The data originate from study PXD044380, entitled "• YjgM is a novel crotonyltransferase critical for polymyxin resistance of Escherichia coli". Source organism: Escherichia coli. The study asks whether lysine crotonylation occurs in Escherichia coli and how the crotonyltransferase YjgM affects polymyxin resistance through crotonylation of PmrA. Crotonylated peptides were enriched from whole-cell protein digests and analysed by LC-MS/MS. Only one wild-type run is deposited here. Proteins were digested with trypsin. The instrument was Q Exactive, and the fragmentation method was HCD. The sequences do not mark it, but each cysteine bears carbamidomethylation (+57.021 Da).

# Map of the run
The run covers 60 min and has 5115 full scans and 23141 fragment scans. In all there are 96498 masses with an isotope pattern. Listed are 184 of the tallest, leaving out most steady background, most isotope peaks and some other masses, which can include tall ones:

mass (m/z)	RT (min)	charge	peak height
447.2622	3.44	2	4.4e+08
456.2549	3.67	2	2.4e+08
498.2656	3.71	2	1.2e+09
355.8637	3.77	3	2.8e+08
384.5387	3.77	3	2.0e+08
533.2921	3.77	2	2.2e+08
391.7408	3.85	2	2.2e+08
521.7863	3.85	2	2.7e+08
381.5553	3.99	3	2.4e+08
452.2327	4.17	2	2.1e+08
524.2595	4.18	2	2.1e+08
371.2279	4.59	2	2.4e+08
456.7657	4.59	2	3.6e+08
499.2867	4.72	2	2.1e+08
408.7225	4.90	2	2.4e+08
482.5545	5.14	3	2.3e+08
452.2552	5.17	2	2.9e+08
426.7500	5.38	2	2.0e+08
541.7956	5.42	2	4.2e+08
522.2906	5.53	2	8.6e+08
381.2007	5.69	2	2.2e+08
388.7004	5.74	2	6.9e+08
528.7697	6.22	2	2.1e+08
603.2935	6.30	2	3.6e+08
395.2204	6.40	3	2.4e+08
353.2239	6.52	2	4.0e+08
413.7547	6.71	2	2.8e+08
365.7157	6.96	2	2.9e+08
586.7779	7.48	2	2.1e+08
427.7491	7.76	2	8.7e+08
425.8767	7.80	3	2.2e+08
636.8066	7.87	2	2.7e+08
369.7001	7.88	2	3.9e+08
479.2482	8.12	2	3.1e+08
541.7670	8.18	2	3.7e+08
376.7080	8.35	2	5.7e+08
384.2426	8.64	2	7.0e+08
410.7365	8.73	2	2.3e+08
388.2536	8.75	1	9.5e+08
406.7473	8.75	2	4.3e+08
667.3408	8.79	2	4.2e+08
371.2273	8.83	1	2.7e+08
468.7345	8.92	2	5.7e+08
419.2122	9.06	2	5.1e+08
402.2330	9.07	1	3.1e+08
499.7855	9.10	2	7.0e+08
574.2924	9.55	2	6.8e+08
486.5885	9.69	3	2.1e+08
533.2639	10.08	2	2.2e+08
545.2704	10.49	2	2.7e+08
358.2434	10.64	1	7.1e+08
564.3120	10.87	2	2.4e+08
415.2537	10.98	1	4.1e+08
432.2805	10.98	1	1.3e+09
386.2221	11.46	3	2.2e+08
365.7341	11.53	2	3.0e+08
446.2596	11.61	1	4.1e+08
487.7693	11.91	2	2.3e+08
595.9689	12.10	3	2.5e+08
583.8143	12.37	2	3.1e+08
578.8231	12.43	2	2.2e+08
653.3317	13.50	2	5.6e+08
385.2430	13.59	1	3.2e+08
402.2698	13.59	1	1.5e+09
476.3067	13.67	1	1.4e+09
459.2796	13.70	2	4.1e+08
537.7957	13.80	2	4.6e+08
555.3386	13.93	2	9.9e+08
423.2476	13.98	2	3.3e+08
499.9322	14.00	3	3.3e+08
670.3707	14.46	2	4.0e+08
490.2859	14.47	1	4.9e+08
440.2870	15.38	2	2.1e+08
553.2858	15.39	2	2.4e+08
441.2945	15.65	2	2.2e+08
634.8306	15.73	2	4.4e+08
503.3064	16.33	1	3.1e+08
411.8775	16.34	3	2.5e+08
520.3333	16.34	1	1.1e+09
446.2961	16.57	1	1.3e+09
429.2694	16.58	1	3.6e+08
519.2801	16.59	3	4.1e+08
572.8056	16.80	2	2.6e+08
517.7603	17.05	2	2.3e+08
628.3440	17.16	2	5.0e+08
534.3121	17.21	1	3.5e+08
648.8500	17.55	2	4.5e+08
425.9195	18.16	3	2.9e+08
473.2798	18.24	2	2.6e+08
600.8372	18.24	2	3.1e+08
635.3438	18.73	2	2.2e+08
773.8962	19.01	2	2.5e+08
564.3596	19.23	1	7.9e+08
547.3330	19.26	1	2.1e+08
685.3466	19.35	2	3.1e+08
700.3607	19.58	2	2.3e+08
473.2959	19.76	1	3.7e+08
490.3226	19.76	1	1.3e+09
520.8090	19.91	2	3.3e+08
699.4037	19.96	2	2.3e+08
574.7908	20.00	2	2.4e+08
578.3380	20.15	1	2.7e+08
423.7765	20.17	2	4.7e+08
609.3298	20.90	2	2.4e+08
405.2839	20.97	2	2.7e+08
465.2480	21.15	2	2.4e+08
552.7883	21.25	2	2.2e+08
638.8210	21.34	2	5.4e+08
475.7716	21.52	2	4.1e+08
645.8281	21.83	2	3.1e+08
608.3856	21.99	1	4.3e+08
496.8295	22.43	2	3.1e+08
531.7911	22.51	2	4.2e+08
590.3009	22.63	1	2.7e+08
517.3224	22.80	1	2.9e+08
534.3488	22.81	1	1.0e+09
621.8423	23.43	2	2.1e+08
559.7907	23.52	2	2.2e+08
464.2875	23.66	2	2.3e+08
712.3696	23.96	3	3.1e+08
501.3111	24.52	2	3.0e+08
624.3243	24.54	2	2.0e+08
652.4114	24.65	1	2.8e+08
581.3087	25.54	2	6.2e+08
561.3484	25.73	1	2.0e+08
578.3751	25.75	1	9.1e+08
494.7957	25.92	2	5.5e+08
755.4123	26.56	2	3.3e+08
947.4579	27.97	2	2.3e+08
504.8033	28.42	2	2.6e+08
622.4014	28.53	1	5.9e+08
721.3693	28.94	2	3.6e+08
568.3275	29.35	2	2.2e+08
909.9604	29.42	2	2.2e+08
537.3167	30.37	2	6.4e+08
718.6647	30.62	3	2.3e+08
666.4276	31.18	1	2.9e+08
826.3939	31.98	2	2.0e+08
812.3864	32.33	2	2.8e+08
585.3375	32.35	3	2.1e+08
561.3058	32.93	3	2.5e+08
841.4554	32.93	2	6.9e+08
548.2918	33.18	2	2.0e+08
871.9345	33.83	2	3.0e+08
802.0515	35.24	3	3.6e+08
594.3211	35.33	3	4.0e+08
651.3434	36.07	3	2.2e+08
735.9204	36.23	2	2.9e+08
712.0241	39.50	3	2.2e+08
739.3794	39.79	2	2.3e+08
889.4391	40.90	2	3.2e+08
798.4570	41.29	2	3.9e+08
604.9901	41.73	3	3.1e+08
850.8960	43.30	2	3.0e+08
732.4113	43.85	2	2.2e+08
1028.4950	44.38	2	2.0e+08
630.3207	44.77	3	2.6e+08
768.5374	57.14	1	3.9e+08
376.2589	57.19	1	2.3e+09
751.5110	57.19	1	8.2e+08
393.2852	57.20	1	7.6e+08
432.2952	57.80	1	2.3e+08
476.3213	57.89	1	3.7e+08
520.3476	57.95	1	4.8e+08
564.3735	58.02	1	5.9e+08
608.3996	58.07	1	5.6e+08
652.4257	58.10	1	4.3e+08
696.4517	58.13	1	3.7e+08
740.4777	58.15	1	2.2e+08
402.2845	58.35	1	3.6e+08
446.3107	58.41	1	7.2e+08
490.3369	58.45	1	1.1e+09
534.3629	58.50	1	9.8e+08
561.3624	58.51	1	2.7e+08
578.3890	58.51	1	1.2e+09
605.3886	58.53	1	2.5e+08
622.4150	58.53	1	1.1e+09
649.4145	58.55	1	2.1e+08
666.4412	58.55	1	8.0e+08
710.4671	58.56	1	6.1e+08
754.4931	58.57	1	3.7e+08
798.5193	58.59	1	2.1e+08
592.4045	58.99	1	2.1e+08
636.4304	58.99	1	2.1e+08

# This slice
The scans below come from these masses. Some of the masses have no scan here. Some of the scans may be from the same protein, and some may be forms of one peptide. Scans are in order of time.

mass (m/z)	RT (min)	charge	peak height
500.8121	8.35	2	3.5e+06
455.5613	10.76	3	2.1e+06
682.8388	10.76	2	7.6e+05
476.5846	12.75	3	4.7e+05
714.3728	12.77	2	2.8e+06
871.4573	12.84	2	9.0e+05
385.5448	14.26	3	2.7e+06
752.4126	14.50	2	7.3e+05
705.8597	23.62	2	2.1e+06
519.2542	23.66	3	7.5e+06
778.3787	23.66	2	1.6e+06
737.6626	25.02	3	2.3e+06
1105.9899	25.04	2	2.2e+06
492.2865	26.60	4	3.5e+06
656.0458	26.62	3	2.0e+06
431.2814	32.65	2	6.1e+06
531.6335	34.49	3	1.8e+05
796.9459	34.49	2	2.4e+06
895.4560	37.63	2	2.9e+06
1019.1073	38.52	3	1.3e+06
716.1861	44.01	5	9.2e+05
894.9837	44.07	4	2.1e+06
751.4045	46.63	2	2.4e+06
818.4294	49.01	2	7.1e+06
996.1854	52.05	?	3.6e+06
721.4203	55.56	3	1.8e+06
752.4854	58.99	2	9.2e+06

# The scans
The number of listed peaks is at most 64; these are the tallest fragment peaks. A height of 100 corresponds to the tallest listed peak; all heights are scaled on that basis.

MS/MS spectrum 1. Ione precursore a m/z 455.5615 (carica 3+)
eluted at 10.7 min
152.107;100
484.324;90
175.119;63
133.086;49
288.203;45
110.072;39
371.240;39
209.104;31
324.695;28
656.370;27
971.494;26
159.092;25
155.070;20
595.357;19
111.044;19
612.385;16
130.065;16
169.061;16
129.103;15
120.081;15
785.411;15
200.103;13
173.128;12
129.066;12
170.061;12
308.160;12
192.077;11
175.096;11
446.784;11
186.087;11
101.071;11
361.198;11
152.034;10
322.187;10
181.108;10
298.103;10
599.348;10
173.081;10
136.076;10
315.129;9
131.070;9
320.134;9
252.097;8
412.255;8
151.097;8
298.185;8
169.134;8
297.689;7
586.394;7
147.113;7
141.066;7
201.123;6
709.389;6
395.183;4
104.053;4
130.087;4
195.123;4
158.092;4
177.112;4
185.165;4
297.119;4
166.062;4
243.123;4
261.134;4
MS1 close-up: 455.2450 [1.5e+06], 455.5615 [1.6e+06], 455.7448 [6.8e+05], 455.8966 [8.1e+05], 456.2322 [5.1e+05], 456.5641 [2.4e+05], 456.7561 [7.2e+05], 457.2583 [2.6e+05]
Peak identities:
484.324 → y_3
175.119 → y_1
110.072 → immonium H
371.240 → y_2
656.370 → y_5
971.494 → y_7
159.092 → immonium W
169.061 → b_2-NH3
785.411 → y_6
186.087 → b_2
101.071 → immonium Q
599.348 → y_4
395.183 → int AHW
158.092 → a_2
Match: GQAHWEGDIK(cr)R
Confidence: 99%
Source protein: Peroxiredoxin OsmC (osmC, P0C0L2)

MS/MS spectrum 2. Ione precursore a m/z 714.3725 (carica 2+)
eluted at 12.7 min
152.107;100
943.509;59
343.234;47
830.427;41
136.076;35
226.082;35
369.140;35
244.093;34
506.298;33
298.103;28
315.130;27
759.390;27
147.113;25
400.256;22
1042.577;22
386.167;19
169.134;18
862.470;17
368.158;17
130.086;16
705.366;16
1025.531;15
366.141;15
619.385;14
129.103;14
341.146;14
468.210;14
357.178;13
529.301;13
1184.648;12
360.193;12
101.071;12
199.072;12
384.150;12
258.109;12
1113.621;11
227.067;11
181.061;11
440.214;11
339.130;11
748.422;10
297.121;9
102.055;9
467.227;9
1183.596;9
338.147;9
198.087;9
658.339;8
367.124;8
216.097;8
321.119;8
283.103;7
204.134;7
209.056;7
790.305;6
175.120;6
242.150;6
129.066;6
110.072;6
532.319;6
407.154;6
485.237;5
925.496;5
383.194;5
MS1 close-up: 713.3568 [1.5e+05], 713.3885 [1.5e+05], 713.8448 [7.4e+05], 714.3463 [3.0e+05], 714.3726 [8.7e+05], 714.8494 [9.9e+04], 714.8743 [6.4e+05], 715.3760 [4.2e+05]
Peak identities:
943.509 → y_8
343.234 → y_2
830.427 → y_7
226.082 → b_2-H2O
369.140 → b_4-NH3
244.093 → b_2
298.103 → b_3-NH3
315.130 → b_3
759.390 → y_6
147.113 → y_1
400.256 → y_3
1042.577 → y_9
386.167 → b_4
368.158 → b_4-H2O
130.086 → y_1-NH3
705.366 → parent-H2O++
129.103 → y_1-H2O
468.210 → b_5-NH3
357.178 → int DAAV
529.301 → y_4
1184.648 → y_11
101.071 → a_1
258.109 → int DAA
1113.621 → y_10
227.067 → b_2-NH3
297.121 → b_3-H2O
102.055 → immonium E
467.227 → b_5-H2O
658.339 → y_5
216.097 → a_2
242.150 → int AAV
485.237 → b_5
925.496 → y_8-H2O
383.194 → int EGK(cr)
Match: QDAAVLATEEGK(cr)K
Confidence: 99%
Source protein: Flagellar protein FliL (fliL, P0ABY0)

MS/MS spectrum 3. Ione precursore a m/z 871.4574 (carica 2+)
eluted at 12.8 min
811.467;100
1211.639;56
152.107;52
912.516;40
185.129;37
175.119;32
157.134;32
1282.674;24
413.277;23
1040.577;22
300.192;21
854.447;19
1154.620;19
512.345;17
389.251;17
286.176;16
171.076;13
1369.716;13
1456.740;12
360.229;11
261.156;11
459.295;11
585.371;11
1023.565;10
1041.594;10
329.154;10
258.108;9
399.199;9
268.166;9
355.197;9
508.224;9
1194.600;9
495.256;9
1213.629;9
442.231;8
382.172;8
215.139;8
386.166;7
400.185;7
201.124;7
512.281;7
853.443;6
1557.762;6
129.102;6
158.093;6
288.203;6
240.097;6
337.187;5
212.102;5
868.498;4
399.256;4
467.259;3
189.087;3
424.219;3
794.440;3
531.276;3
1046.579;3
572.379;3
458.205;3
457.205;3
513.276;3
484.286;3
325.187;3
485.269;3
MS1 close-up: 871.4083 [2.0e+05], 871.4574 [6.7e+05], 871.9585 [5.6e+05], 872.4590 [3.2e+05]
Peak identities:
811.467 → y_6
1211.639 → y_10
912.516 → y_7
185.129 → b_2
175.119 → y_1
157.134 → a_2
1282.674 → y_11
1040.577 → y_8
1154.620 → y_9
389.251 → y_3
286.176 → b_3
171.076 → int TS-H2O
1369.716 → y_12
1456.740 → y_13
585.371 → y_4
268.166 → b_3-H2O
355.197 → b_4-H2O
442.231 → b_5-H2O
215.139 → int IT
512.281 → y_8-NH3++
158.093 → y_1-NH3
288.203 → y_2
189.087 → int TS
794.440 → y_6-NH3
531.276 → b_6
Match: AITSSAGNQTPEK(cr)TLR
Confidence: 99%
Source protein: Pyrimidine-specific ribonucleoside hydrolase RihA (rihA, Q8XBL8)

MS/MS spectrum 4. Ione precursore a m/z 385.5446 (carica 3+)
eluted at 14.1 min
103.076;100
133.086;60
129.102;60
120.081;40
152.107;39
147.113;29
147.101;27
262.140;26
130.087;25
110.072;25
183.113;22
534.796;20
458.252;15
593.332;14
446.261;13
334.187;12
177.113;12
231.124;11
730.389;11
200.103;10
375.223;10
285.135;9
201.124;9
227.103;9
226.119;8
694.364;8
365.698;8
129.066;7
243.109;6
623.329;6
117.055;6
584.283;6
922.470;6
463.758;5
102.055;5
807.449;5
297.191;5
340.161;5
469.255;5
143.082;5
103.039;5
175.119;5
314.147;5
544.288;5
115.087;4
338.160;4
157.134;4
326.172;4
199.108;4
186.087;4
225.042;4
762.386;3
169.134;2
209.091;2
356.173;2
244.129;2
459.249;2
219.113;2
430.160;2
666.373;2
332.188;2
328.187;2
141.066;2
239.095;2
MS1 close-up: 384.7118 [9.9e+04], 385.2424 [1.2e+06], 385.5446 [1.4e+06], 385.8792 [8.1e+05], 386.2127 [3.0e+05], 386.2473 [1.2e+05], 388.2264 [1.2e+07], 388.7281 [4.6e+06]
Peak identities:
129.102 → y_1-H2O
120.081 → immonium F
147.113 → y_1
262.140 → y_2
130.087 → y_1-NH3
110.072 → immonium H
593.332 → y_5
446.261 → y_4
730.389 → y_6
375.223 → y_3
201.124 → a_2
365.698 → y_6++
463.758 → y_7++
102.055 → a_1
469.255 → int HFAL
544.288 → b_4-H2O
356.173 → int HFA
244.129 → y_2-H2O
Match: EVK(cr)HFALDK
Confidence: 99%
Source protein: Glycerol-3-phosphate transporter (glpT, P08194)

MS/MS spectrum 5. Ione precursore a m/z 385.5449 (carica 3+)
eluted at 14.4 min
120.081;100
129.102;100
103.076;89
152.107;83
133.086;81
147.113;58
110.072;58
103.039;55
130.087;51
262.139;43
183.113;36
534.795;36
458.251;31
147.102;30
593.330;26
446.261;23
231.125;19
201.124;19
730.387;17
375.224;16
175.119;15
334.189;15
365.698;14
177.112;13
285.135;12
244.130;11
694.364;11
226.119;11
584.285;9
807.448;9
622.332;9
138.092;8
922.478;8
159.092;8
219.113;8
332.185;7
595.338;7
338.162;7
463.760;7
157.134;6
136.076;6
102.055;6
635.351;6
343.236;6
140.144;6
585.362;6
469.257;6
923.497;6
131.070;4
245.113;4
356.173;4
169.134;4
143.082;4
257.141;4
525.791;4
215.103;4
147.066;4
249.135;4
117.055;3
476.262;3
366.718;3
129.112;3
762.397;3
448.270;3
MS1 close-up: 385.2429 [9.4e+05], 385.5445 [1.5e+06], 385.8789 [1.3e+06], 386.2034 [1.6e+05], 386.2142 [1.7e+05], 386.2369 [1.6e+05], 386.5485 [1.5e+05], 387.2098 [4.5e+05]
The same precursor as scan 4 and at about the same time. Recurring here: that scan's y_1, y_2, y_3, y_4, y_5, y_6, y_6++ and y_7++.
Peak identities:
120.081 → immonium F
129.102 → y_1-H2O
147.113 → y_1
110.072 → immonium H
130.087 → y_1-NH3
262.139 → y_2
593.330 → y_5
446.261 → y_4
201.124 → a_2
730.387 → y_6
375.224 → y_3
365.698 → y_6++
244.130 → y_2-H2O
463.760 → y_7++
102.055 → a_1
469.257 → int HFAL
245.113 → y_2-NH3
356.173 → int HFA
762.397 → b_6-H2O
Match: EVK(cr)HFALDK
Confidence: 99%
Source protein: Glycerol-3-phosphate transporter (glpT, P08194)

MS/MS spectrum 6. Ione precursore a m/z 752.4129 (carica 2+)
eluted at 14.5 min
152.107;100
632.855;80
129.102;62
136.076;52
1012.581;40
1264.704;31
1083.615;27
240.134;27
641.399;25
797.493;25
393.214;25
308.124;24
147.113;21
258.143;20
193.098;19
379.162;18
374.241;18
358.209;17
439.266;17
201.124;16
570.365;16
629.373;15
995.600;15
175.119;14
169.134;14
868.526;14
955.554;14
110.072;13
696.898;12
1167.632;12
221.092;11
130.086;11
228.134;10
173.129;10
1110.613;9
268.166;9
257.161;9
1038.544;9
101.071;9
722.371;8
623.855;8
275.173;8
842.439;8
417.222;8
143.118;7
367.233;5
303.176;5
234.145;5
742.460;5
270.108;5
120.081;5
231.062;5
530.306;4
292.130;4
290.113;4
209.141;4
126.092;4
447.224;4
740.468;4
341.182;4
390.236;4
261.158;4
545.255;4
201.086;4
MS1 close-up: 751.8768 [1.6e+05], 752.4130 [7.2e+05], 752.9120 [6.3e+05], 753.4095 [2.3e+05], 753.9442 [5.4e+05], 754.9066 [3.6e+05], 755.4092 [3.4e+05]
Peak identities:
129.102 → y_1-H2O
136.076 → immonium Y
1012.581 → y_10
1083.615 → y_11
240.134 → b_3-H2O
641.399 → y_5
797.493 → y_7
308.124 → int SGY
147.113 → y_1
258.143 → b_3
379.162 → int SGYA
374.241 → y_3
201.124 → b_2
570.365 → y_4
868.526 → y_8
955.554 → y_9
130.086 → y_1-NH3
228.134 → int AGV
173.129 → a_2
257.161 → y_2-H2O
101.071 → immonium Q
275.173 → y_2
367.233 → int VAK(cr)
292.130 → int GYA
290.113 → int SGY-H2O
740.468 → y_6
Match: LSGYAGSAGVAK(cr)VQK
Confidence: 99%
Source protein: DNA repair protein RadA (radA, P24554)

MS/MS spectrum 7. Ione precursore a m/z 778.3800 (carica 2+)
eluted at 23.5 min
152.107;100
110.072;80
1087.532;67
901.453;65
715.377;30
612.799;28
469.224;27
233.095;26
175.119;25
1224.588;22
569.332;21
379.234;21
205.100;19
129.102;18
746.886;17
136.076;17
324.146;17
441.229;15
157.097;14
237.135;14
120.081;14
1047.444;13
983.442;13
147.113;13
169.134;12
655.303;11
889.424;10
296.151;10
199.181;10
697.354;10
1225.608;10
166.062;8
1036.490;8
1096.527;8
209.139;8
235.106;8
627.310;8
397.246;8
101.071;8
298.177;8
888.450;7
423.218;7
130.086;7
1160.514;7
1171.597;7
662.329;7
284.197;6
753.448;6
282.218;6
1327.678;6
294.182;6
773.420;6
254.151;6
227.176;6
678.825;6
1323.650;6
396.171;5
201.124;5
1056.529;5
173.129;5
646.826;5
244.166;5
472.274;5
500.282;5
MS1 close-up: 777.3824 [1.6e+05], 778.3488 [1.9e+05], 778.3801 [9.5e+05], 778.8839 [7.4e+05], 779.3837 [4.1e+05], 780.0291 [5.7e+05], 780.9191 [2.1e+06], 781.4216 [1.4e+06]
Peak identities:
110.072 → immonium H
1087.532 → y_7
901.453 → y_6
715.377 → y_5
612.799 → y_8++
469.224 → b_4
233.095 → b_2
175.119 → y_1
1224.588 → y_8
205.100 → a_2
324.146 → int HW
441.229 → a_4
237.135 → int VH
655.303 → b_5
296.151 → int HW-CO
209.139 → int VH-CO
627.310 → a_5
101.071 → immonium Q
662.329 → y_9++
1323.650 → y_9
500.282 → y_3
Match: TMVHWWSQK(cr)ER
Confidence: 99%
Source protein: Glycerol-3-phosphate transporter (glpT, P08194)

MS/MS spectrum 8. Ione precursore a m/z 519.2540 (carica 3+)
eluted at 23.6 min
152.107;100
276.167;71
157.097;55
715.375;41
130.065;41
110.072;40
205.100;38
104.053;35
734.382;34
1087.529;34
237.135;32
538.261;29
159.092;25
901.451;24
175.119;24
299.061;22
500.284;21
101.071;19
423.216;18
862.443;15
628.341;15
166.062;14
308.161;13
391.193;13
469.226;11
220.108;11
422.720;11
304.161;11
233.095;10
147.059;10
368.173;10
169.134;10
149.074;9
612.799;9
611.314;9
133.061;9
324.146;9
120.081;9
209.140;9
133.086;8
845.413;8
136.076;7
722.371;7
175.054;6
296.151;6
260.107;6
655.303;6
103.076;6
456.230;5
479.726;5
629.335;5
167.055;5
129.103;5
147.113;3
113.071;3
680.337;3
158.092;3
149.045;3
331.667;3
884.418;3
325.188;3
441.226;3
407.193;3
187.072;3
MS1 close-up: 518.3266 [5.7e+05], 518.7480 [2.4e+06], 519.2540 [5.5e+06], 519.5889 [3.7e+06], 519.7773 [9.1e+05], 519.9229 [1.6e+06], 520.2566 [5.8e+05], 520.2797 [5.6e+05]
The same neutral mass as scan 7, at another charge and at about the same time. Shared peaks include scan 7's b_4, b_5, y_1, y_3, y_5, y_6, y_7 and y_8++.
Peak identities:
715.375 → y_5
110.072 → immonium H
205.100 → a_2
104.053 → immonium M
1087.529 → y_7
159.092 → immonium W
901.451 → y_6
175.119 → y_1
500.284 → y_3
101.071 → immonium Q
423.216 → int VHW
628.341 → y_4
469.226 → b_4
304.161 → y_2
233.095 → b_2
368.173 → int MVH
612.799 → y_8++
611.314 → y_4-NH3
655.303 → b_5
158.092 → y_1-NH3
884.418 → y_6-NH3
441.226 → a_4
Match: TMVHWWSQK(cr)ER
Confidence: 99%
Source protein: Glycerol-3-phosphate transporter (glpT, P08194)

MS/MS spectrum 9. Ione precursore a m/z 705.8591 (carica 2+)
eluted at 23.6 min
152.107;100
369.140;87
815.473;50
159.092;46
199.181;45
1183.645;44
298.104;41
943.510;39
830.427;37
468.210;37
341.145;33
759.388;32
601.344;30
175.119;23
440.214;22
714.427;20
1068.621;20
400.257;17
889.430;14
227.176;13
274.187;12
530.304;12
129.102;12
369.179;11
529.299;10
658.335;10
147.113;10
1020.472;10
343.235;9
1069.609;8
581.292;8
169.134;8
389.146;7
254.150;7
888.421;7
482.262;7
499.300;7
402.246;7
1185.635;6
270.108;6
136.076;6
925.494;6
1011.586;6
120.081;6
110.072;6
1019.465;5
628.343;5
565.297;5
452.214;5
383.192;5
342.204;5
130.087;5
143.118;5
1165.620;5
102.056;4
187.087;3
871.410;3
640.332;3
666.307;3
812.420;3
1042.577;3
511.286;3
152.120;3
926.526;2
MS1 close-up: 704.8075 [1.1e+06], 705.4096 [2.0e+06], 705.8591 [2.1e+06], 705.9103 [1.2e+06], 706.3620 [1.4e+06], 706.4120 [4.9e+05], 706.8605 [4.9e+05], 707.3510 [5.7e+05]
Against scan 2, this peptide measures about 17.03 Da lighter. The peaks in common include scan 2's y_2, y_3, y_4, y_5, y_6, y_7, y_8 and y_9. Moved by the same mass: scan 2's b_3 to 298.104, b_4 to 369.140, b_5 to 468.210.
Peak identities:
369.140 → b_4
298.104 → b_3
943.510 → y_8
830.427 → y_7
468.210 → b_5
341.145 → a_4
759.388 → y_6
440.214 → a_5
400.257 → y_3
129.102 → y_1-H2O
529.299 → y_4
658.335 → y_5
147.113 → y_1
343.235 → y_2
581.292 → b_6
270.108 → a_3
925.494 → y_8-H2O
383.192 → int EGK(cr)
130.087 → y_1-NH3
102.056 → immonium E
640.332 → y_5-H2O
812.420 → y_7-H2O
1042.577 → y_9
511.286 → y_4-H2O
Match: (pyro)-QDAAVLATEEGK(cr)K
Confidence: 99%
Source protein: Flagellar protein FliL (fliL, P0ABY0)

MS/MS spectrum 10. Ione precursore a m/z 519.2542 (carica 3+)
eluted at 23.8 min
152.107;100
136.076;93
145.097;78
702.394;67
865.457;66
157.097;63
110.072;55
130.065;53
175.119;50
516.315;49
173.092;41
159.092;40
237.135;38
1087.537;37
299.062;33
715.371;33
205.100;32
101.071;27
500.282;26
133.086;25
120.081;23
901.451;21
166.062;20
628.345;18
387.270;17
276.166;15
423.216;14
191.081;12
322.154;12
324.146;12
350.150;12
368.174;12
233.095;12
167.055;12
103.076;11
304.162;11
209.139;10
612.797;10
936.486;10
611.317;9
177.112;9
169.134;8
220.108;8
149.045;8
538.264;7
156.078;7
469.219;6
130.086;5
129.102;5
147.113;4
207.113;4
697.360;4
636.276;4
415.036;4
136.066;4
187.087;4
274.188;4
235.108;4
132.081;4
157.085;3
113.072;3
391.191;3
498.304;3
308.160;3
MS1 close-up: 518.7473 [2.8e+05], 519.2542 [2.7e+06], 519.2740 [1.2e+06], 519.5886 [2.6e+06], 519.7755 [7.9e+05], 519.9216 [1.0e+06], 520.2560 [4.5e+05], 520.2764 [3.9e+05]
The same precursor as scan 8 and at about the same time. The peaks in common include scan 8's y_1, y_2, y_3, y_4, y_5, y_6, y_7 and y_8++.
Peak identities:
110.072 → immonium H
175.119 → y_1
159.092 → immonium W
1087.537 → y_7
715.371 → y_5
205.100 → a_2
101.071 → immonium Q
500.282 → y_3
901.451 → y_6
628.345 → y_4
423.216 → int VHW
368.174 → int MVH
233.095 → b_2
304.162 → y_2
612.797 → y_8++
611.317 → y_4-NH3
469.219 → b_4
697.360 → y_5-H2O
Match: TMVHWWSQK(cr)ER
Confidence: 99%
Source protein: Glycerol-3-phosphate transporter (glpT, P08194)
Apparently also in the isolation window: TAYWELVR (2+), giving b_2 173.092, y_2 274.188, y_3 387.270, y_4 516.315, y_5 702.394, y_6 865.457

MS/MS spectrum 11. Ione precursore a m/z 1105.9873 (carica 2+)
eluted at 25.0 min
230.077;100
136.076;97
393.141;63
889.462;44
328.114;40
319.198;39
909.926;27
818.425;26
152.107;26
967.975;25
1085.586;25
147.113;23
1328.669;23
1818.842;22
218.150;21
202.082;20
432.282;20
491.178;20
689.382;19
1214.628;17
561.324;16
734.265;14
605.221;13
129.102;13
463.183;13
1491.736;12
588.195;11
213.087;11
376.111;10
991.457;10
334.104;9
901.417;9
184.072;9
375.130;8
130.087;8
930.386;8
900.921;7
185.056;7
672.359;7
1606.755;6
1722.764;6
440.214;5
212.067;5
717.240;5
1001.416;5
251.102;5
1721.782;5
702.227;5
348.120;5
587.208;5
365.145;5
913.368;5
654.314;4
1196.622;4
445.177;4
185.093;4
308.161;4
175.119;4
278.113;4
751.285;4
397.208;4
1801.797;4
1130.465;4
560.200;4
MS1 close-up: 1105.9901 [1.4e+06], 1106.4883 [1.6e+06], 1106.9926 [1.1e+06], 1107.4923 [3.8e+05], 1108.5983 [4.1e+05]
Peak identities:
230.077 → b_2
136.076 → immonium Y
393.141 → b_3
889.462 → y_8
328.114 → int PDD
319.198 → y_3
909.926 → y_15++
818.425 → y_7
1085.586 → y_9
147.113 → y_1
1328.669 → y_11
1818.842 → y_15
218.150 → y_2
202.082 → a_2
432.282 → y_4
491.178 → int DYPD
689.382 → y_6
1214.628 → y_10
561.324 → y_5
734.265 → int PDDYNE
605.221 → b_5
129.102 → y_1-H2O
1491.736 → y_12
588.195 → b_5-NH3
213.087 → int PD
376.111 → b_3-NH3
991.457 → y_16++
901.417 → y_15-NH3++
375.130 → b_3-H2O
130.087 → y_1-NH3
900.921 → y_15-H2O++
672.359 → y_6-NH3
1606.755 → y_13
440.214 → int NEK(cr)
212.067 → b_2-H2O
1721.782 → y_14
587.208 → b_5-H2O
365.145 → a_3
1196.622 → y_10-H2O
185.093 → int PD-CO
278.113 → int YN
397.208 → int EK(cr)A
Match: NDYPDDYNEK(cr)AEQELTAK
Confidence: 99%
Source protein: Glycerol-3-phosphate transporter (glpT, P08194)

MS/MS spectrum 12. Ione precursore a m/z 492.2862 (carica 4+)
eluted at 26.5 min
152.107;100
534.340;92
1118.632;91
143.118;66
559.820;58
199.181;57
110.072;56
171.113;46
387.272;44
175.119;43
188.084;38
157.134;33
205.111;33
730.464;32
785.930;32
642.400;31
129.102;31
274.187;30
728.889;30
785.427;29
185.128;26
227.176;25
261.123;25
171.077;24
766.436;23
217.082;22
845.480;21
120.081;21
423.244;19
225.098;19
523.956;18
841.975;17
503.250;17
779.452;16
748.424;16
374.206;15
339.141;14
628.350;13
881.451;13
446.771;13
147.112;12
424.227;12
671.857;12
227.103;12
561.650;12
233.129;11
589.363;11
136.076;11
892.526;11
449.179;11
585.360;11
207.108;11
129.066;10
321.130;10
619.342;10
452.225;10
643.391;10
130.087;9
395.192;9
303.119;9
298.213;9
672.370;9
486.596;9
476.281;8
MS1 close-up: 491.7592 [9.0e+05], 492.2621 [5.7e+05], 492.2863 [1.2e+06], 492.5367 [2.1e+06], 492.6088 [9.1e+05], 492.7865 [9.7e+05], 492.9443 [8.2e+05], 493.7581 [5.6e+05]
Peak identities:
1118.632 → y_9
143.118 → a_2
559.820 → y_9++
110.072 → immonium H
171.113 → b_2
175.119 → y_1
785.930 → y_13++ M+1
642.400 → y_5
728.889 → y_12++
785.427 → y_13++
523.956 → y_13+++
841.975 → y_14++
779.452 → y_6
339.141 → int NSH
628.350 → y_10++
446.771 → y_7++
561.650 → y_14+++
321.130 → int NSH-H2O
619.342 → y_10-H2O++
452.225 → int LNSH
298.213 → int ALL
Match: VALLLNSHPELHSK(cr)IAR
Confidence: 90%
Source protein: Pyrimidine-specific ribonucleoside hydrolase RihA (rihA, Q8XBL8)

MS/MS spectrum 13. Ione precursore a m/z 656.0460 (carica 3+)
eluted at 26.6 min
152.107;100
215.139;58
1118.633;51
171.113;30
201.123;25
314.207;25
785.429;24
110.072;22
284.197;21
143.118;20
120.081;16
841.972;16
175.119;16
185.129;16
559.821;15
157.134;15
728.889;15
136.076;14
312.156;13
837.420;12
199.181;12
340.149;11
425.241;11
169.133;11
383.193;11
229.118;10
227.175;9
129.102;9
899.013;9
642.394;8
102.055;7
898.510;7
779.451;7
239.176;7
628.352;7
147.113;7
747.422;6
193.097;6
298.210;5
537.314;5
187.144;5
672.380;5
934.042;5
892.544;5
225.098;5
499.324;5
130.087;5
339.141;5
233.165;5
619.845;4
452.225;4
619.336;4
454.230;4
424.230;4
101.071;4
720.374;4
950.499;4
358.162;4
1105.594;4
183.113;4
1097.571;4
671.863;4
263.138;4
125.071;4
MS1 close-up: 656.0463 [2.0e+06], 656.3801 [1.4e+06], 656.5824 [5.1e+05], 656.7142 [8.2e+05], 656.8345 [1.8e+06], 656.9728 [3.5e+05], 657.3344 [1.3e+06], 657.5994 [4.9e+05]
The same neutral mass as scan 12, in a different charge state and at about the same time. Shared peaks include scan 12's y_5, y_6, y_9, y_9++, y_10++, y_12++, y_13++ and y_14++.
Peak identities:
1118.633 → y_9
171.113 → b_2
785.429 → y_13++
110.072 → immonium H
284.197 → b_3
143.118 → a_2
841.972 → y_14++
175.119 → y_1
559.821 → y_9++
728.889 → y_12++
899.013 → y_15++ M+1
642.394 → y_5
102.055 → immonium E
898.510 → y_15++
779.451 → y_6
628.352 → y_10++
934.042 → y_16++
892.544 → y_7
339.141 → int NSH
452.225 → int LNSH
720.374 → y_12-NH3++
671.863 → y_11++
Match: VALLLNSHPELHSK(cr)IAR
Confidence: 90%
Source protein: Pyrimidine-specific ribonucleoside hydrolase RihA (rihA, Q8XBL8)

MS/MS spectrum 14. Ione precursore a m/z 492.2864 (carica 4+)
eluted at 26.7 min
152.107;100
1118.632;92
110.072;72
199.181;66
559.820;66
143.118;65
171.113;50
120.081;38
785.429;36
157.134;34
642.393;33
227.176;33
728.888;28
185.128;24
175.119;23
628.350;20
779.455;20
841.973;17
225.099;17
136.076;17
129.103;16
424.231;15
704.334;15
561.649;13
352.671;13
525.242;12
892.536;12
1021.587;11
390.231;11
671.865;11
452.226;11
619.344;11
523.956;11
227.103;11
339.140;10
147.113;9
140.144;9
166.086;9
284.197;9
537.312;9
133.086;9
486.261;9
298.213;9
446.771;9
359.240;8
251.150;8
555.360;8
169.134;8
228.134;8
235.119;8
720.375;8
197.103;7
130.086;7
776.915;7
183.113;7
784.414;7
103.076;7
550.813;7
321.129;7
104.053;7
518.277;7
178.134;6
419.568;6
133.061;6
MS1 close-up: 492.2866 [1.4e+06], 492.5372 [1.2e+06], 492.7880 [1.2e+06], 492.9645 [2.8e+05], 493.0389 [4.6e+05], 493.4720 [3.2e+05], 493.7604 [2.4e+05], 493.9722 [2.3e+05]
The same neutral mass as scan 13, in a different charge state and at about the same time. Shared peaks include scan 13's y_7, y_9, y_9++, y_10++, y_11++, y_12++, y_13++ and y_14++.
Peak identities:
1118.632 → y_9
110.072 → immonium H
199.181 → int LL-CO
559.820 → y_9++
143.118 → a_2
171.113 → b_2
785.429 → y_13++
157.134 → int AL-CO
642.393 → y_5
227.176 → int LL
728.888 → y_12++
185.128 → int AL
175.119 → y_1
628.350 → y_10++
779.455 → y_6
841.973 → y_14++
225.099 → int SH
561.649 → y_14+++
892.536 → y_7
1021.587 → y_8
390.231 → y_6++
671.865 → y_11++
452.226 → int LNSH
619.344 → y_10-H2O++
523.956 → y_13+++
227.103 → int PE
339.140 → int NSH
284.197 → b_3
486.261 → y_12+++
298.213 → int ALL
446.771 → y_7++
359.240 → y_3
251.150 → int LH
555.360 → y_4
228.134 → int LN
235.119 → int HP
720.375 → y_12-NH3++
197.103 → int SH-CO
776.915 → y_13-NH3++
550.813 → y_9-H2O++
321.129 → int NSH-H2O
Match: VALLLNSHPELHSK(cr)IAR
Confidence: 90%
Source protein: Pyrimidine-specific ribonucleoside hydrolase RihA (rihA, Q8XBL8)

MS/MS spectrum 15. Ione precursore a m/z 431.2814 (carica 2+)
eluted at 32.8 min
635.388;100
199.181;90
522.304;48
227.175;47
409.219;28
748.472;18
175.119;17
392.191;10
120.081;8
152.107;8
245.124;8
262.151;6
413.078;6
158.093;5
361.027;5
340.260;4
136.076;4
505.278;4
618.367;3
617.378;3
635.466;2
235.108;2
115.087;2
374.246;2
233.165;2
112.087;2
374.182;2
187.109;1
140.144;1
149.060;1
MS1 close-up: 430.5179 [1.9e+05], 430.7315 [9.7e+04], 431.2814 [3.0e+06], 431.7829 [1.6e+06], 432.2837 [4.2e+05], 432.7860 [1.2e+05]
Peak identities:
635.388 → y_5
199.181 → a_2
522.304 → y_4
227.175 → b_2
409.219 → y_3
748.472 → y_6
175.119 → y_1
392.191 → y_3-NH3
120.081 → immonium F
245.124 → y_2-NH3
262.151 → y_2
158.093 → y_1-NH3
340.260 → b_3
505.278 → y_4-NH3
618.367 → y_5-NH3
617.378 → y_5-H2O
235.108 → int FS
374.246 → int LLF
112.087 → immonium R-NH3
Match: LLLLFSR
Confidence: 99%
Source protein: Flagellar protein FliL (fliL, P0ABY0)

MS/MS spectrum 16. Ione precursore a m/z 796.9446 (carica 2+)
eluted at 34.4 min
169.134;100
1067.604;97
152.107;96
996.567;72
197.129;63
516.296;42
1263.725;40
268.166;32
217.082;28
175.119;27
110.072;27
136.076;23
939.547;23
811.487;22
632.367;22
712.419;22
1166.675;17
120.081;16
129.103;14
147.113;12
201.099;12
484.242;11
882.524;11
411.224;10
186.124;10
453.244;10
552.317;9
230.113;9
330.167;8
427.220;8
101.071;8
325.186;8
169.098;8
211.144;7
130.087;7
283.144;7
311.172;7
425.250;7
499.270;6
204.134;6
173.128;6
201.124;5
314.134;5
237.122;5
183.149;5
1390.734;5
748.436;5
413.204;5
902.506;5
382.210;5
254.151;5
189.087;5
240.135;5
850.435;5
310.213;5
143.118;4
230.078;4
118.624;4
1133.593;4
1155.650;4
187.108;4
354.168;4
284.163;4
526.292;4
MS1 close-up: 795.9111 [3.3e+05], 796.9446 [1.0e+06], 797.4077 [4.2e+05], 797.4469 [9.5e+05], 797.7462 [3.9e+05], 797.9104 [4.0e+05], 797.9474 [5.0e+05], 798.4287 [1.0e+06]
Peak identities:
169.134 → int PV-CO
1067.604 → y_10
996.567 → y_9
197.129 → int PV
516.296 → y_4
1263.725 → y_12
268.166 → int PVA
217.082 → b_2
175.119 → y_1
939.547 → y_8
811.487 → y_6
632.367 → y_12++
712.419 → y_5
1166.675 → y_11
882.524 → y_7
453.244 → int PVAGGA
330.167 → b_3
427.220 → b_4
325.186 → int PVAG
211.144 → int IP
499.270 → y_4-NH3
183.149 → int IP-CO
382.210 → int PVAGG
189.087 → a_2
310.213 → int IPV
526.292 → b_5
Match: TDIPVAGGAVK(cr)PLMR
Confidence: 99%
Source protein: Pyrimidine-specific ribonucleoside hydrolase RihA (rihA, Q8XBL8)

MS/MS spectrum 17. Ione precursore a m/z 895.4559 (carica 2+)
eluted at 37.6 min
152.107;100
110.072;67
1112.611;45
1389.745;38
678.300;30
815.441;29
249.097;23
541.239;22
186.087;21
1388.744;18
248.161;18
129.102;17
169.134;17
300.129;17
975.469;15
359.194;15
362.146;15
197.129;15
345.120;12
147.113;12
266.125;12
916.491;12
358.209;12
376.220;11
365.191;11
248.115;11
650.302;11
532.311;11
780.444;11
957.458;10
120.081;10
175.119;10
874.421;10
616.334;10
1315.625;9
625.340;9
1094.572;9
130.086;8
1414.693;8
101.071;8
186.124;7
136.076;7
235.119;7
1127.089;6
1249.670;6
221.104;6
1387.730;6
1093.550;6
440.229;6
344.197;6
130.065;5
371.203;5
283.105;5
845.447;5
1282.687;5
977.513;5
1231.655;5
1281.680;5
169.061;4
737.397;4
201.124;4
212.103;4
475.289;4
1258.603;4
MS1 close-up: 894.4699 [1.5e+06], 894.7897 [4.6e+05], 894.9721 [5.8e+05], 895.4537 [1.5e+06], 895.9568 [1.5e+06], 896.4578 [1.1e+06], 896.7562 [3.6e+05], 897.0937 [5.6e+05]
Peak identities: no assignments
Match: not identified

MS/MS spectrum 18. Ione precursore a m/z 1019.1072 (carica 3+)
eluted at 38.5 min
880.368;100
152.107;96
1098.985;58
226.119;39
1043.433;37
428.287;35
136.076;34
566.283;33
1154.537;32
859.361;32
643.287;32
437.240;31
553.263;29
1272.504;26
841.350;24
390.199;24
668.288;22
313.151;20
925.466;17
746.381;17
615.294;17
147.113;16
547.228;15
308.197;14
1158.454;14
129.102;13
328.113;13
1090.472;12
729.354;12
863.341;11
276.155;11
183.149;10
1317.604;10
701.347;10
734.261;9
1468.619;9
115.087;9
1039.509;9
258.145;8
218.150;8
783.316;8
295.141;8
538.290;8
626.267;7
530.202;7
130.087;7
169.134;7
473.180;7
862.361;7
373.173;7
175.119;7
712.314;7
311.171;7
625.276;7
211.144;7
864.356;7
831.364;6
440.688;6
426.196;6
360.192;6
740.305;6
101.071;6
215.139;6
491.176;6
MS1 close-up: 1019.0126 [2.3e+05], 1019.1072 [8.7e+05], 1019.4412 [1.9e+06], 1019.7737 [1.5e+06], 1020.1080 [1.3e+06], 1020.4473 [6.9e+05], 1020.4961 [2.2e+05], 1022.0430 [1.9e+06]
Peak identities:
880.368 → y_7
1098.985 → y_17++
226.119 → int PQ
1043.433 → y_8
136.076 → immonium Y
566.283 → int PPIEE
859.361 → b_8
643.287 → int PQSCGL
437.240 → int PPIE
553.263 → y_4
1272.504 → y_10
841.350 → b_8-H2O
390.199 → y_3
668.288 → y_5
313.151 → int PQS
147.113 → y_1
308.197 → int LPP
1158.454 → y_9
129.102 → y_1-H2O
328.113 → int PDD
1090.472 → y_17-NH3++
863.341 → y_7-NH3
276.155 → y_2
183.149 → int LP-CO
734.261 → int PDDYNE
1468.619 → y_11
258.145 → y_2-H2O
783.316 → y_6
295.141 → int PQS-H2O
530.202 → int PQSCG
130.087 → y_1-NH3
473.180 → int PQSC
862.361 → y_7-H2O
373.173 → y_3-NH3
311.171 → int K(cr)N
211.144 → int LP
831.364 → a_8
440.688 → y_7++
426.196 → int K(cr)ND
360.192 → int YK(cr)
101.071 → immonium Q
491.176 → int DYPD
Match: DTPQSCGLPPIEEYK(cr)NDYPDDYNEK
Confidence: 99%
Source protein: Glycerol-3-phosphate transporter (glpT, P08194)

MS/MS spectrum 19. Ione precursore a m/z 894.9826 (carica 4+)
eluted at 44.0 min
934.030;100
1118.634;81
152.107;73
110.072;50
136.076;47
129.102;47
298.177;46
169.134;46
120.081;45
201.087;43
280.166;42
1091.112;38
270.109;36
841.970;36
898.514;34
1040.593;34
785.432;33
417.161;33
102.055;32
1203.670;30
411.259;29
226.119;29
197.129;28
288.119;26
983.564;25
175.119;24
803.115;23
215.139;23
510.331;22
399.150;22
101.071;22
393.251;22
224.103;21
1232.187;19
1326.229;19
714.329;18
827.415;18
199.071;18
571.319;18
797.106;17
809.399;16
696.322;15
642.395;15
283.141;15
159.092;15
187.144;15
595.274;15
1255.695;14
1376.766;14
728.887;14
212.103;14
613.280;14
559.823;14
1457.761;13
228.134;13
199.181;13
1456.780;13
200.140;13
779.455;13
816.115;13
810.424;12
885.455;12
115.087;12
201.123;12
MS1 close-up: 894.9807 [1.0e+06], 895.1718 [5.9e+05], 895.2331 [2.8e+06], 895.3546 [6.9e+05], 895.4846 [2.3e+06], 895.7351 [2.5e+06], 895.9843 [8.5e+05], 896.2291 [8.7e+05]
Relative to scan 14, this peptide measures about 1610.78 Da heavier. Recurring here: scan 14's y_1, y_5, y_6, y_9, y_9++, y_12++, y_13++ and y_14++.
Peak identities:
934.030 → y_16++
1118.634 → y_9
110.072 → immonium H
298.177 → int PVT
169.134 → int PV-CO
201.087 → int AE
280.166 → int PVT-H2O
1091.112 → y_19++
270.109 → b_3-H2O
841.970 → y_14++
898.514 → y_15++
1040.593 → y_18++
785.432 → y_13++
417.161 → b_4
102.055 → a_1
1203.670 → y_21++
411.259 → int PVTI
226.119 → int PQ
197.129 → int PV
288.119 → b_3
983.564 → y_17++
175.119 → y_1
215.139 → int TI
510.331 → int PVTIV
399.150 → b_4-H2O
101.071 → immonium Q
1232.187 → y_22++
1326.229 → y_24++
714.329 → b_7
827.415 → b_8
199.071 → b_2-H2O
809.399 → b_8-H2O
696.322 → b_7-H2O
642.395 → y_5
283.141 → int GPQ
187.144 → int TI-CO
595.274 → b_6-H2O
1255.695 → y_10
728.887 → y_12++
613.280 → b_6
559.823 → y_9++
228.134 → int LN
1456.780 → y_12
200.140 → int LN-CO
779.455 → y_6
201.123 → int VT
Match: ESAEPVTIVSTGPQTNVALLLNSHPELHSK(cr)IAR
Confidence: 99%
Source protein: Pyrimidine-specific ribonucleoside hydrolase RihA (rihA, Q8XBL8)

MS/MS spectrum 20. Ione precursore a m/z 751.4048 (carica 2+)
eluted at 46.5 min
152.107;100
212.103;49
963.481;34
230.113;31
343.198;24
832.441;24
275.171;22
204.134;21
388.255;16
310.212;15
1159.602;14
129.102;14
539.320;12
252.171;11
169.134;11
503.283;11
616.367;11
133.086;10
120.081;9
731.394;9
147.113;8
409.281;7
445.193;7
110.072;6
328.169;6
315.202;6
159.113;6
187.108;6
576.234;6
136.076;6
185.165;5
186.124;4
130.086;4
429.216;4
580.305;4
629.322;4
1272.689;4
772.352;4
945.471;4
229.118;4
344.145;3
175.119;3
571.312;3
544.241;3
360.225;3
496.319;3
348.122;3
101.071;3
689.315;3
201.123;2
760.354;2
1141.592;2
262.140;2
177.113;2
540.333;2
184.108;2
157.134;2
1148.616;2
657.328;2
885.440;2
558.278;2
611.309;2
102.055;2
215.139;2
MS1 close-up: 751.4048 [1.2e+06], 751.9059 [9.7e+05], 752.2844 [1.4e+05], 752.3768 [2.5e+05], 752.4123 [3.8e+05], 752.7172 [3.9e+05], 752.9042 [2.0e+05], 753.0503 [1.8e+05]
Peak identities: no assignments
Match: no confident match

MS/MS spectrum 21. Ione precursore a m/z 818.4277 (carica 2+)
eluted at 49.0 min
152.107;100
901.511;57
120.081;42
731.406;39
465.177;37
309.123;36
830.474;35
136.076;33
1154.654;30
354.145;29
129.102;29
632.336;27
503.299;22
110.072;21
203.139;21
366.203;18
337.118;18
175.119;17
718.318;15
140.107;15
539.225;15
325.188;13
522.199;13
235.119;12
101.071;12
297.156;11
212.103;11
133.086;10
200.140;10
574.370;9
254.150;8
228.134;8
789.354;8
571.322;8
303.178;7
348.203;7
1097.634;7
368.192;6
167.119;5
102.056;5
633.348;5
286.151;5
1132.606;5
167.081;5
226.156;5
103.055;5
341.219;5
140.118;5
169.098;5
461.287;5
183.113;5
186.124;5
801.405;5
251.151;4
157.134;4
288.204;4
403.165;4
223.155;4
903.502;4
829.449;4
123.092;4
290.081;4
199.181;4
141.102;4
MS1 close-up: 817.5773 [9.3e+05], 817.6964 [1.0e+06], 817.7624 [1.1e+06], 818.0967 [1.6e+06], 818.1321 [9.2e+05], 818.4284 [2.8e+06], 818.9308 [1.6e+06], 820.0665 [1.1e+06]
Peak identities: no assignments
Match: no confident match

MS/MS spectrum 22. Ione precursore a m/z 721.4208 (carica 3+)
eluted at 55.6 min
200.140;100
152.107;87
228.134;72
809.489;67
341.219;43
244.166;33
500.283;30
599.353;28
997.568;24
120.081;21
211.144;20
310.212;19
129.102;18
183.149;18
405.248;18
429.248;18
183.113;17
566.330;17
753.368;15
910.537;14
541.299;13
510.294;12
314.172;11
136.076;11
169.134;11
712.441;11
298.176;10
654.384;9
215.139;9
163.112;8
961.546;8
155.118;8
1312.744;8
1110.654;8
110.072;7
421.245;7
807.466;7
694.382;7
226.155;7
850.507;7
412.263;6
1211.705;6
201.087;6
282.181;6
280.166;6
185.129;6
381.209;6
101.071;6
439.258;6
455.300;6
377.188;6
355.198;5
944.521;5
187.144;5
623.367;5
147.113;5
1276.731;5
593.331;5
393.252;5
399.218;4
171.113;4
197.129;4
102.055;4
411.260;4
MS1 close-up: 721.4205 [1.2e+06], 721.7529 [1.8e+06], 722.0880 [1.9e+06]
Peak identities:
200.140 → a_2
228.134 → b_2
809.489 → y_8
341.219 → b_3
244.166 → y_2
500.283 → y_5
599.353 → y_6
997.568 → y_10
211.144 → int PL
310.212 → int IK(cr)
129.102 → y_1-H2O
183.149 → int PL-CO
405.248 → y_8++
429.248 → y_4
566.330 → int PLVAGQ
910.537 → y_9
541.299 → b_5
510.294 → int AEIK(cr)
314.172 → int IAE
712.441 → y_7
298.176 → int K(cr)T
654.384 → b_6
215.139 → int TL
1312.744 → y_13
1110.654 → y_11
421.245 → int EIK(cr)-H2O
226.155 → y_2-H2O
850.507 → b_7
1211.705 → y_12
201.087 → int AE
280.166 → int K(cr)T-H2O
185.129 → int IA
101.071 → immonium Q
439.258 → int EIK(cr)
355.198 → y_3-NH3
187.144 → int TL-CO
147.113 → y_1
393.252 → int IK(cr)T-H2O
171.113 → int VA
197.129 → int TL-H2O
102.055 → immonium E
411.260 → int IK(cr)T
Match: NLIAEIK(cr)TTLSTPLVAGQPK
Confidence: 99%
Source protein: Flagellar protein FliL (fliL, P0ABY0)

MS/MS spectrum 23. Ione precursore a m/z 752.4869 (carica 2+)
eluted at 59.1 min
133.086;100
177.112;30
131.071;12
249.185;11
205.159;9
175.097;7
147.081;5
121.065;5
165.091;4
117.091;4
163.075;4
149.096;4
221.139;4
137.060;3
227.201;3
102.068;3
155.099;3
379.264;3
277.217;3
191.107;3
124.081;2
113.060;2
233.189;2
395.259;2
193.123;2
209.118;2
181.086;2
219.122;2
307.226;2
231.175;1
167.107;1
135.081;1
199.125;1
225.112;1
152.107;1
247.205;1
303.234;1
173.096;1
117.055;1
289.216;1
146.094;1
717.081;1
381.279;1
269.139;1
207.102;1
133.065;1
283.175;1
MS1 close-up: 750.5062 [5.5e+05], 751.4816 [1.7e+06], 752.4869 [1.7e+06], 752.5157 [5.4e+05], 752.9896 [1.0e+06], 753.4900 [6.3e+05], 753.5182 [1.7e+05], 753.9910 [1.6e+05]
Peak identities: no assignments
Match: no reliable match

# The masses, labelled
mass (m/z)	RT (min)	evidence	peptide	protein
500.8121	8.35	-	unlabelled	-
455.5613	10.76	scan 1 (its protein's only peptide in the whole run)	GQAHWEGDIK(cr)R	osmC (rests on one peptide)
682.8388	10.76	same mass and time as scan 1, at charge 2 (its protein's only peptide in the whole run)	GQAHWEGDIK(cr)R	osmC (rests on one peptide)
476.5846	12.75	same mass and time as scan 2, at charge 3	QDAAVLATEEGK(cr)K	fliL
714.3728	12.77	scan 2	QDAAVLATEEGK(cr)K	fliL
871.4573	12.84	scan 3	AITSSAGNQTPEK(cr)TLR	rihA
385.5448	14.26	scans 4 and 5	EVK(cr)HFALDK	glpT
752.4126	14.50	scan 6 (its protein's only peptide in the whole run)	LSGYAGSAGVAK(cr)VQK	radA (rests on one peptide)
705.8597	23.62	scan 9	(pyro)-QDAAVLATEEGK(cr)K	fliL
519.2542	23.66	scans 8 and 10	TMVHWWSQK(cr)ER	glpT
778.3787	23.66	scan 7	TMVHWWSQK(cr)ER	glpT
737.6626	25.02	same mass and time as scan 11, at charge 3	NDYPDDYNEK(cr)AEQELTAK	glpT
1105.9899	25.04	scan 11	NDYPDDYNEK(cr)AEQELTAK	glpT
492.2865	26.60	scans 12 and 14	VALLLNSHPELHSK(cr)IAR	rihA
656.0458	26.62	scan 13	VALLLNSHPELHSK(cr)IAR	rihA
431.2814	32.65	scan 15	LLLLFSR	fliL
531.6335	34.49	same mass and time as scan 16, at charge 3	TDIPVAGGAVK(cr)PLMR	rihA
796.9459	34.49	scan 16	TDIPVAGGAVK(cr)PLMR	rihA
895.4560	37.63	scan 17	unlabelled	-
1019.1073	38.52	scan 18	DTPQSCGLPPIEEYK(cr)NDYPDDYNEK	glpT
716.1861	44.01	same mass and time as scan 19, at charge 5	ESAEPVTIVSTGPQTNVALLLNSHPELHSK(cr)IAR	rihA
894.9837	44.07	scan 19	ESAEPVTIVSTGPQTNVALLLNSHPELHSK(cr)IAR	rihA
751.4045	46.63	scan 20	unlabelled	-
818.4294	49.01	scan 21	unlabelled	-
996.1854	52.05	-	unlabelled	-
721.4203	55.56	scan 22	NLIAEIK(cr)TTLSTPLVAGQPK	fliL
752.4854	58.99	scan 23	unlabelled	-

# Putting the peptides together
- Scans 2, 9, 15 and 22: 3 peptides of Flagellar protein FliL (fliL, P0ABY0). These scans cover residues 101-140 of its 154 residues.
- Scans 3, 12, 13, 14, 16 and 19: 4 peptides of Pyrimidine-specific ribonucleoside hydrolase RihA (rihA, Q8XBL8). These scans cover residues 32-47, 59-73 and 114-146 of its 311 residues.
- Scans 4, 5, 7, 8, 10, 11 and 18: 4 peptides of Glycerol-3-phosphate transporter (glpT, P08194). These scans cover residues 144-154, 210-242 and 282-290 of its 452 residues.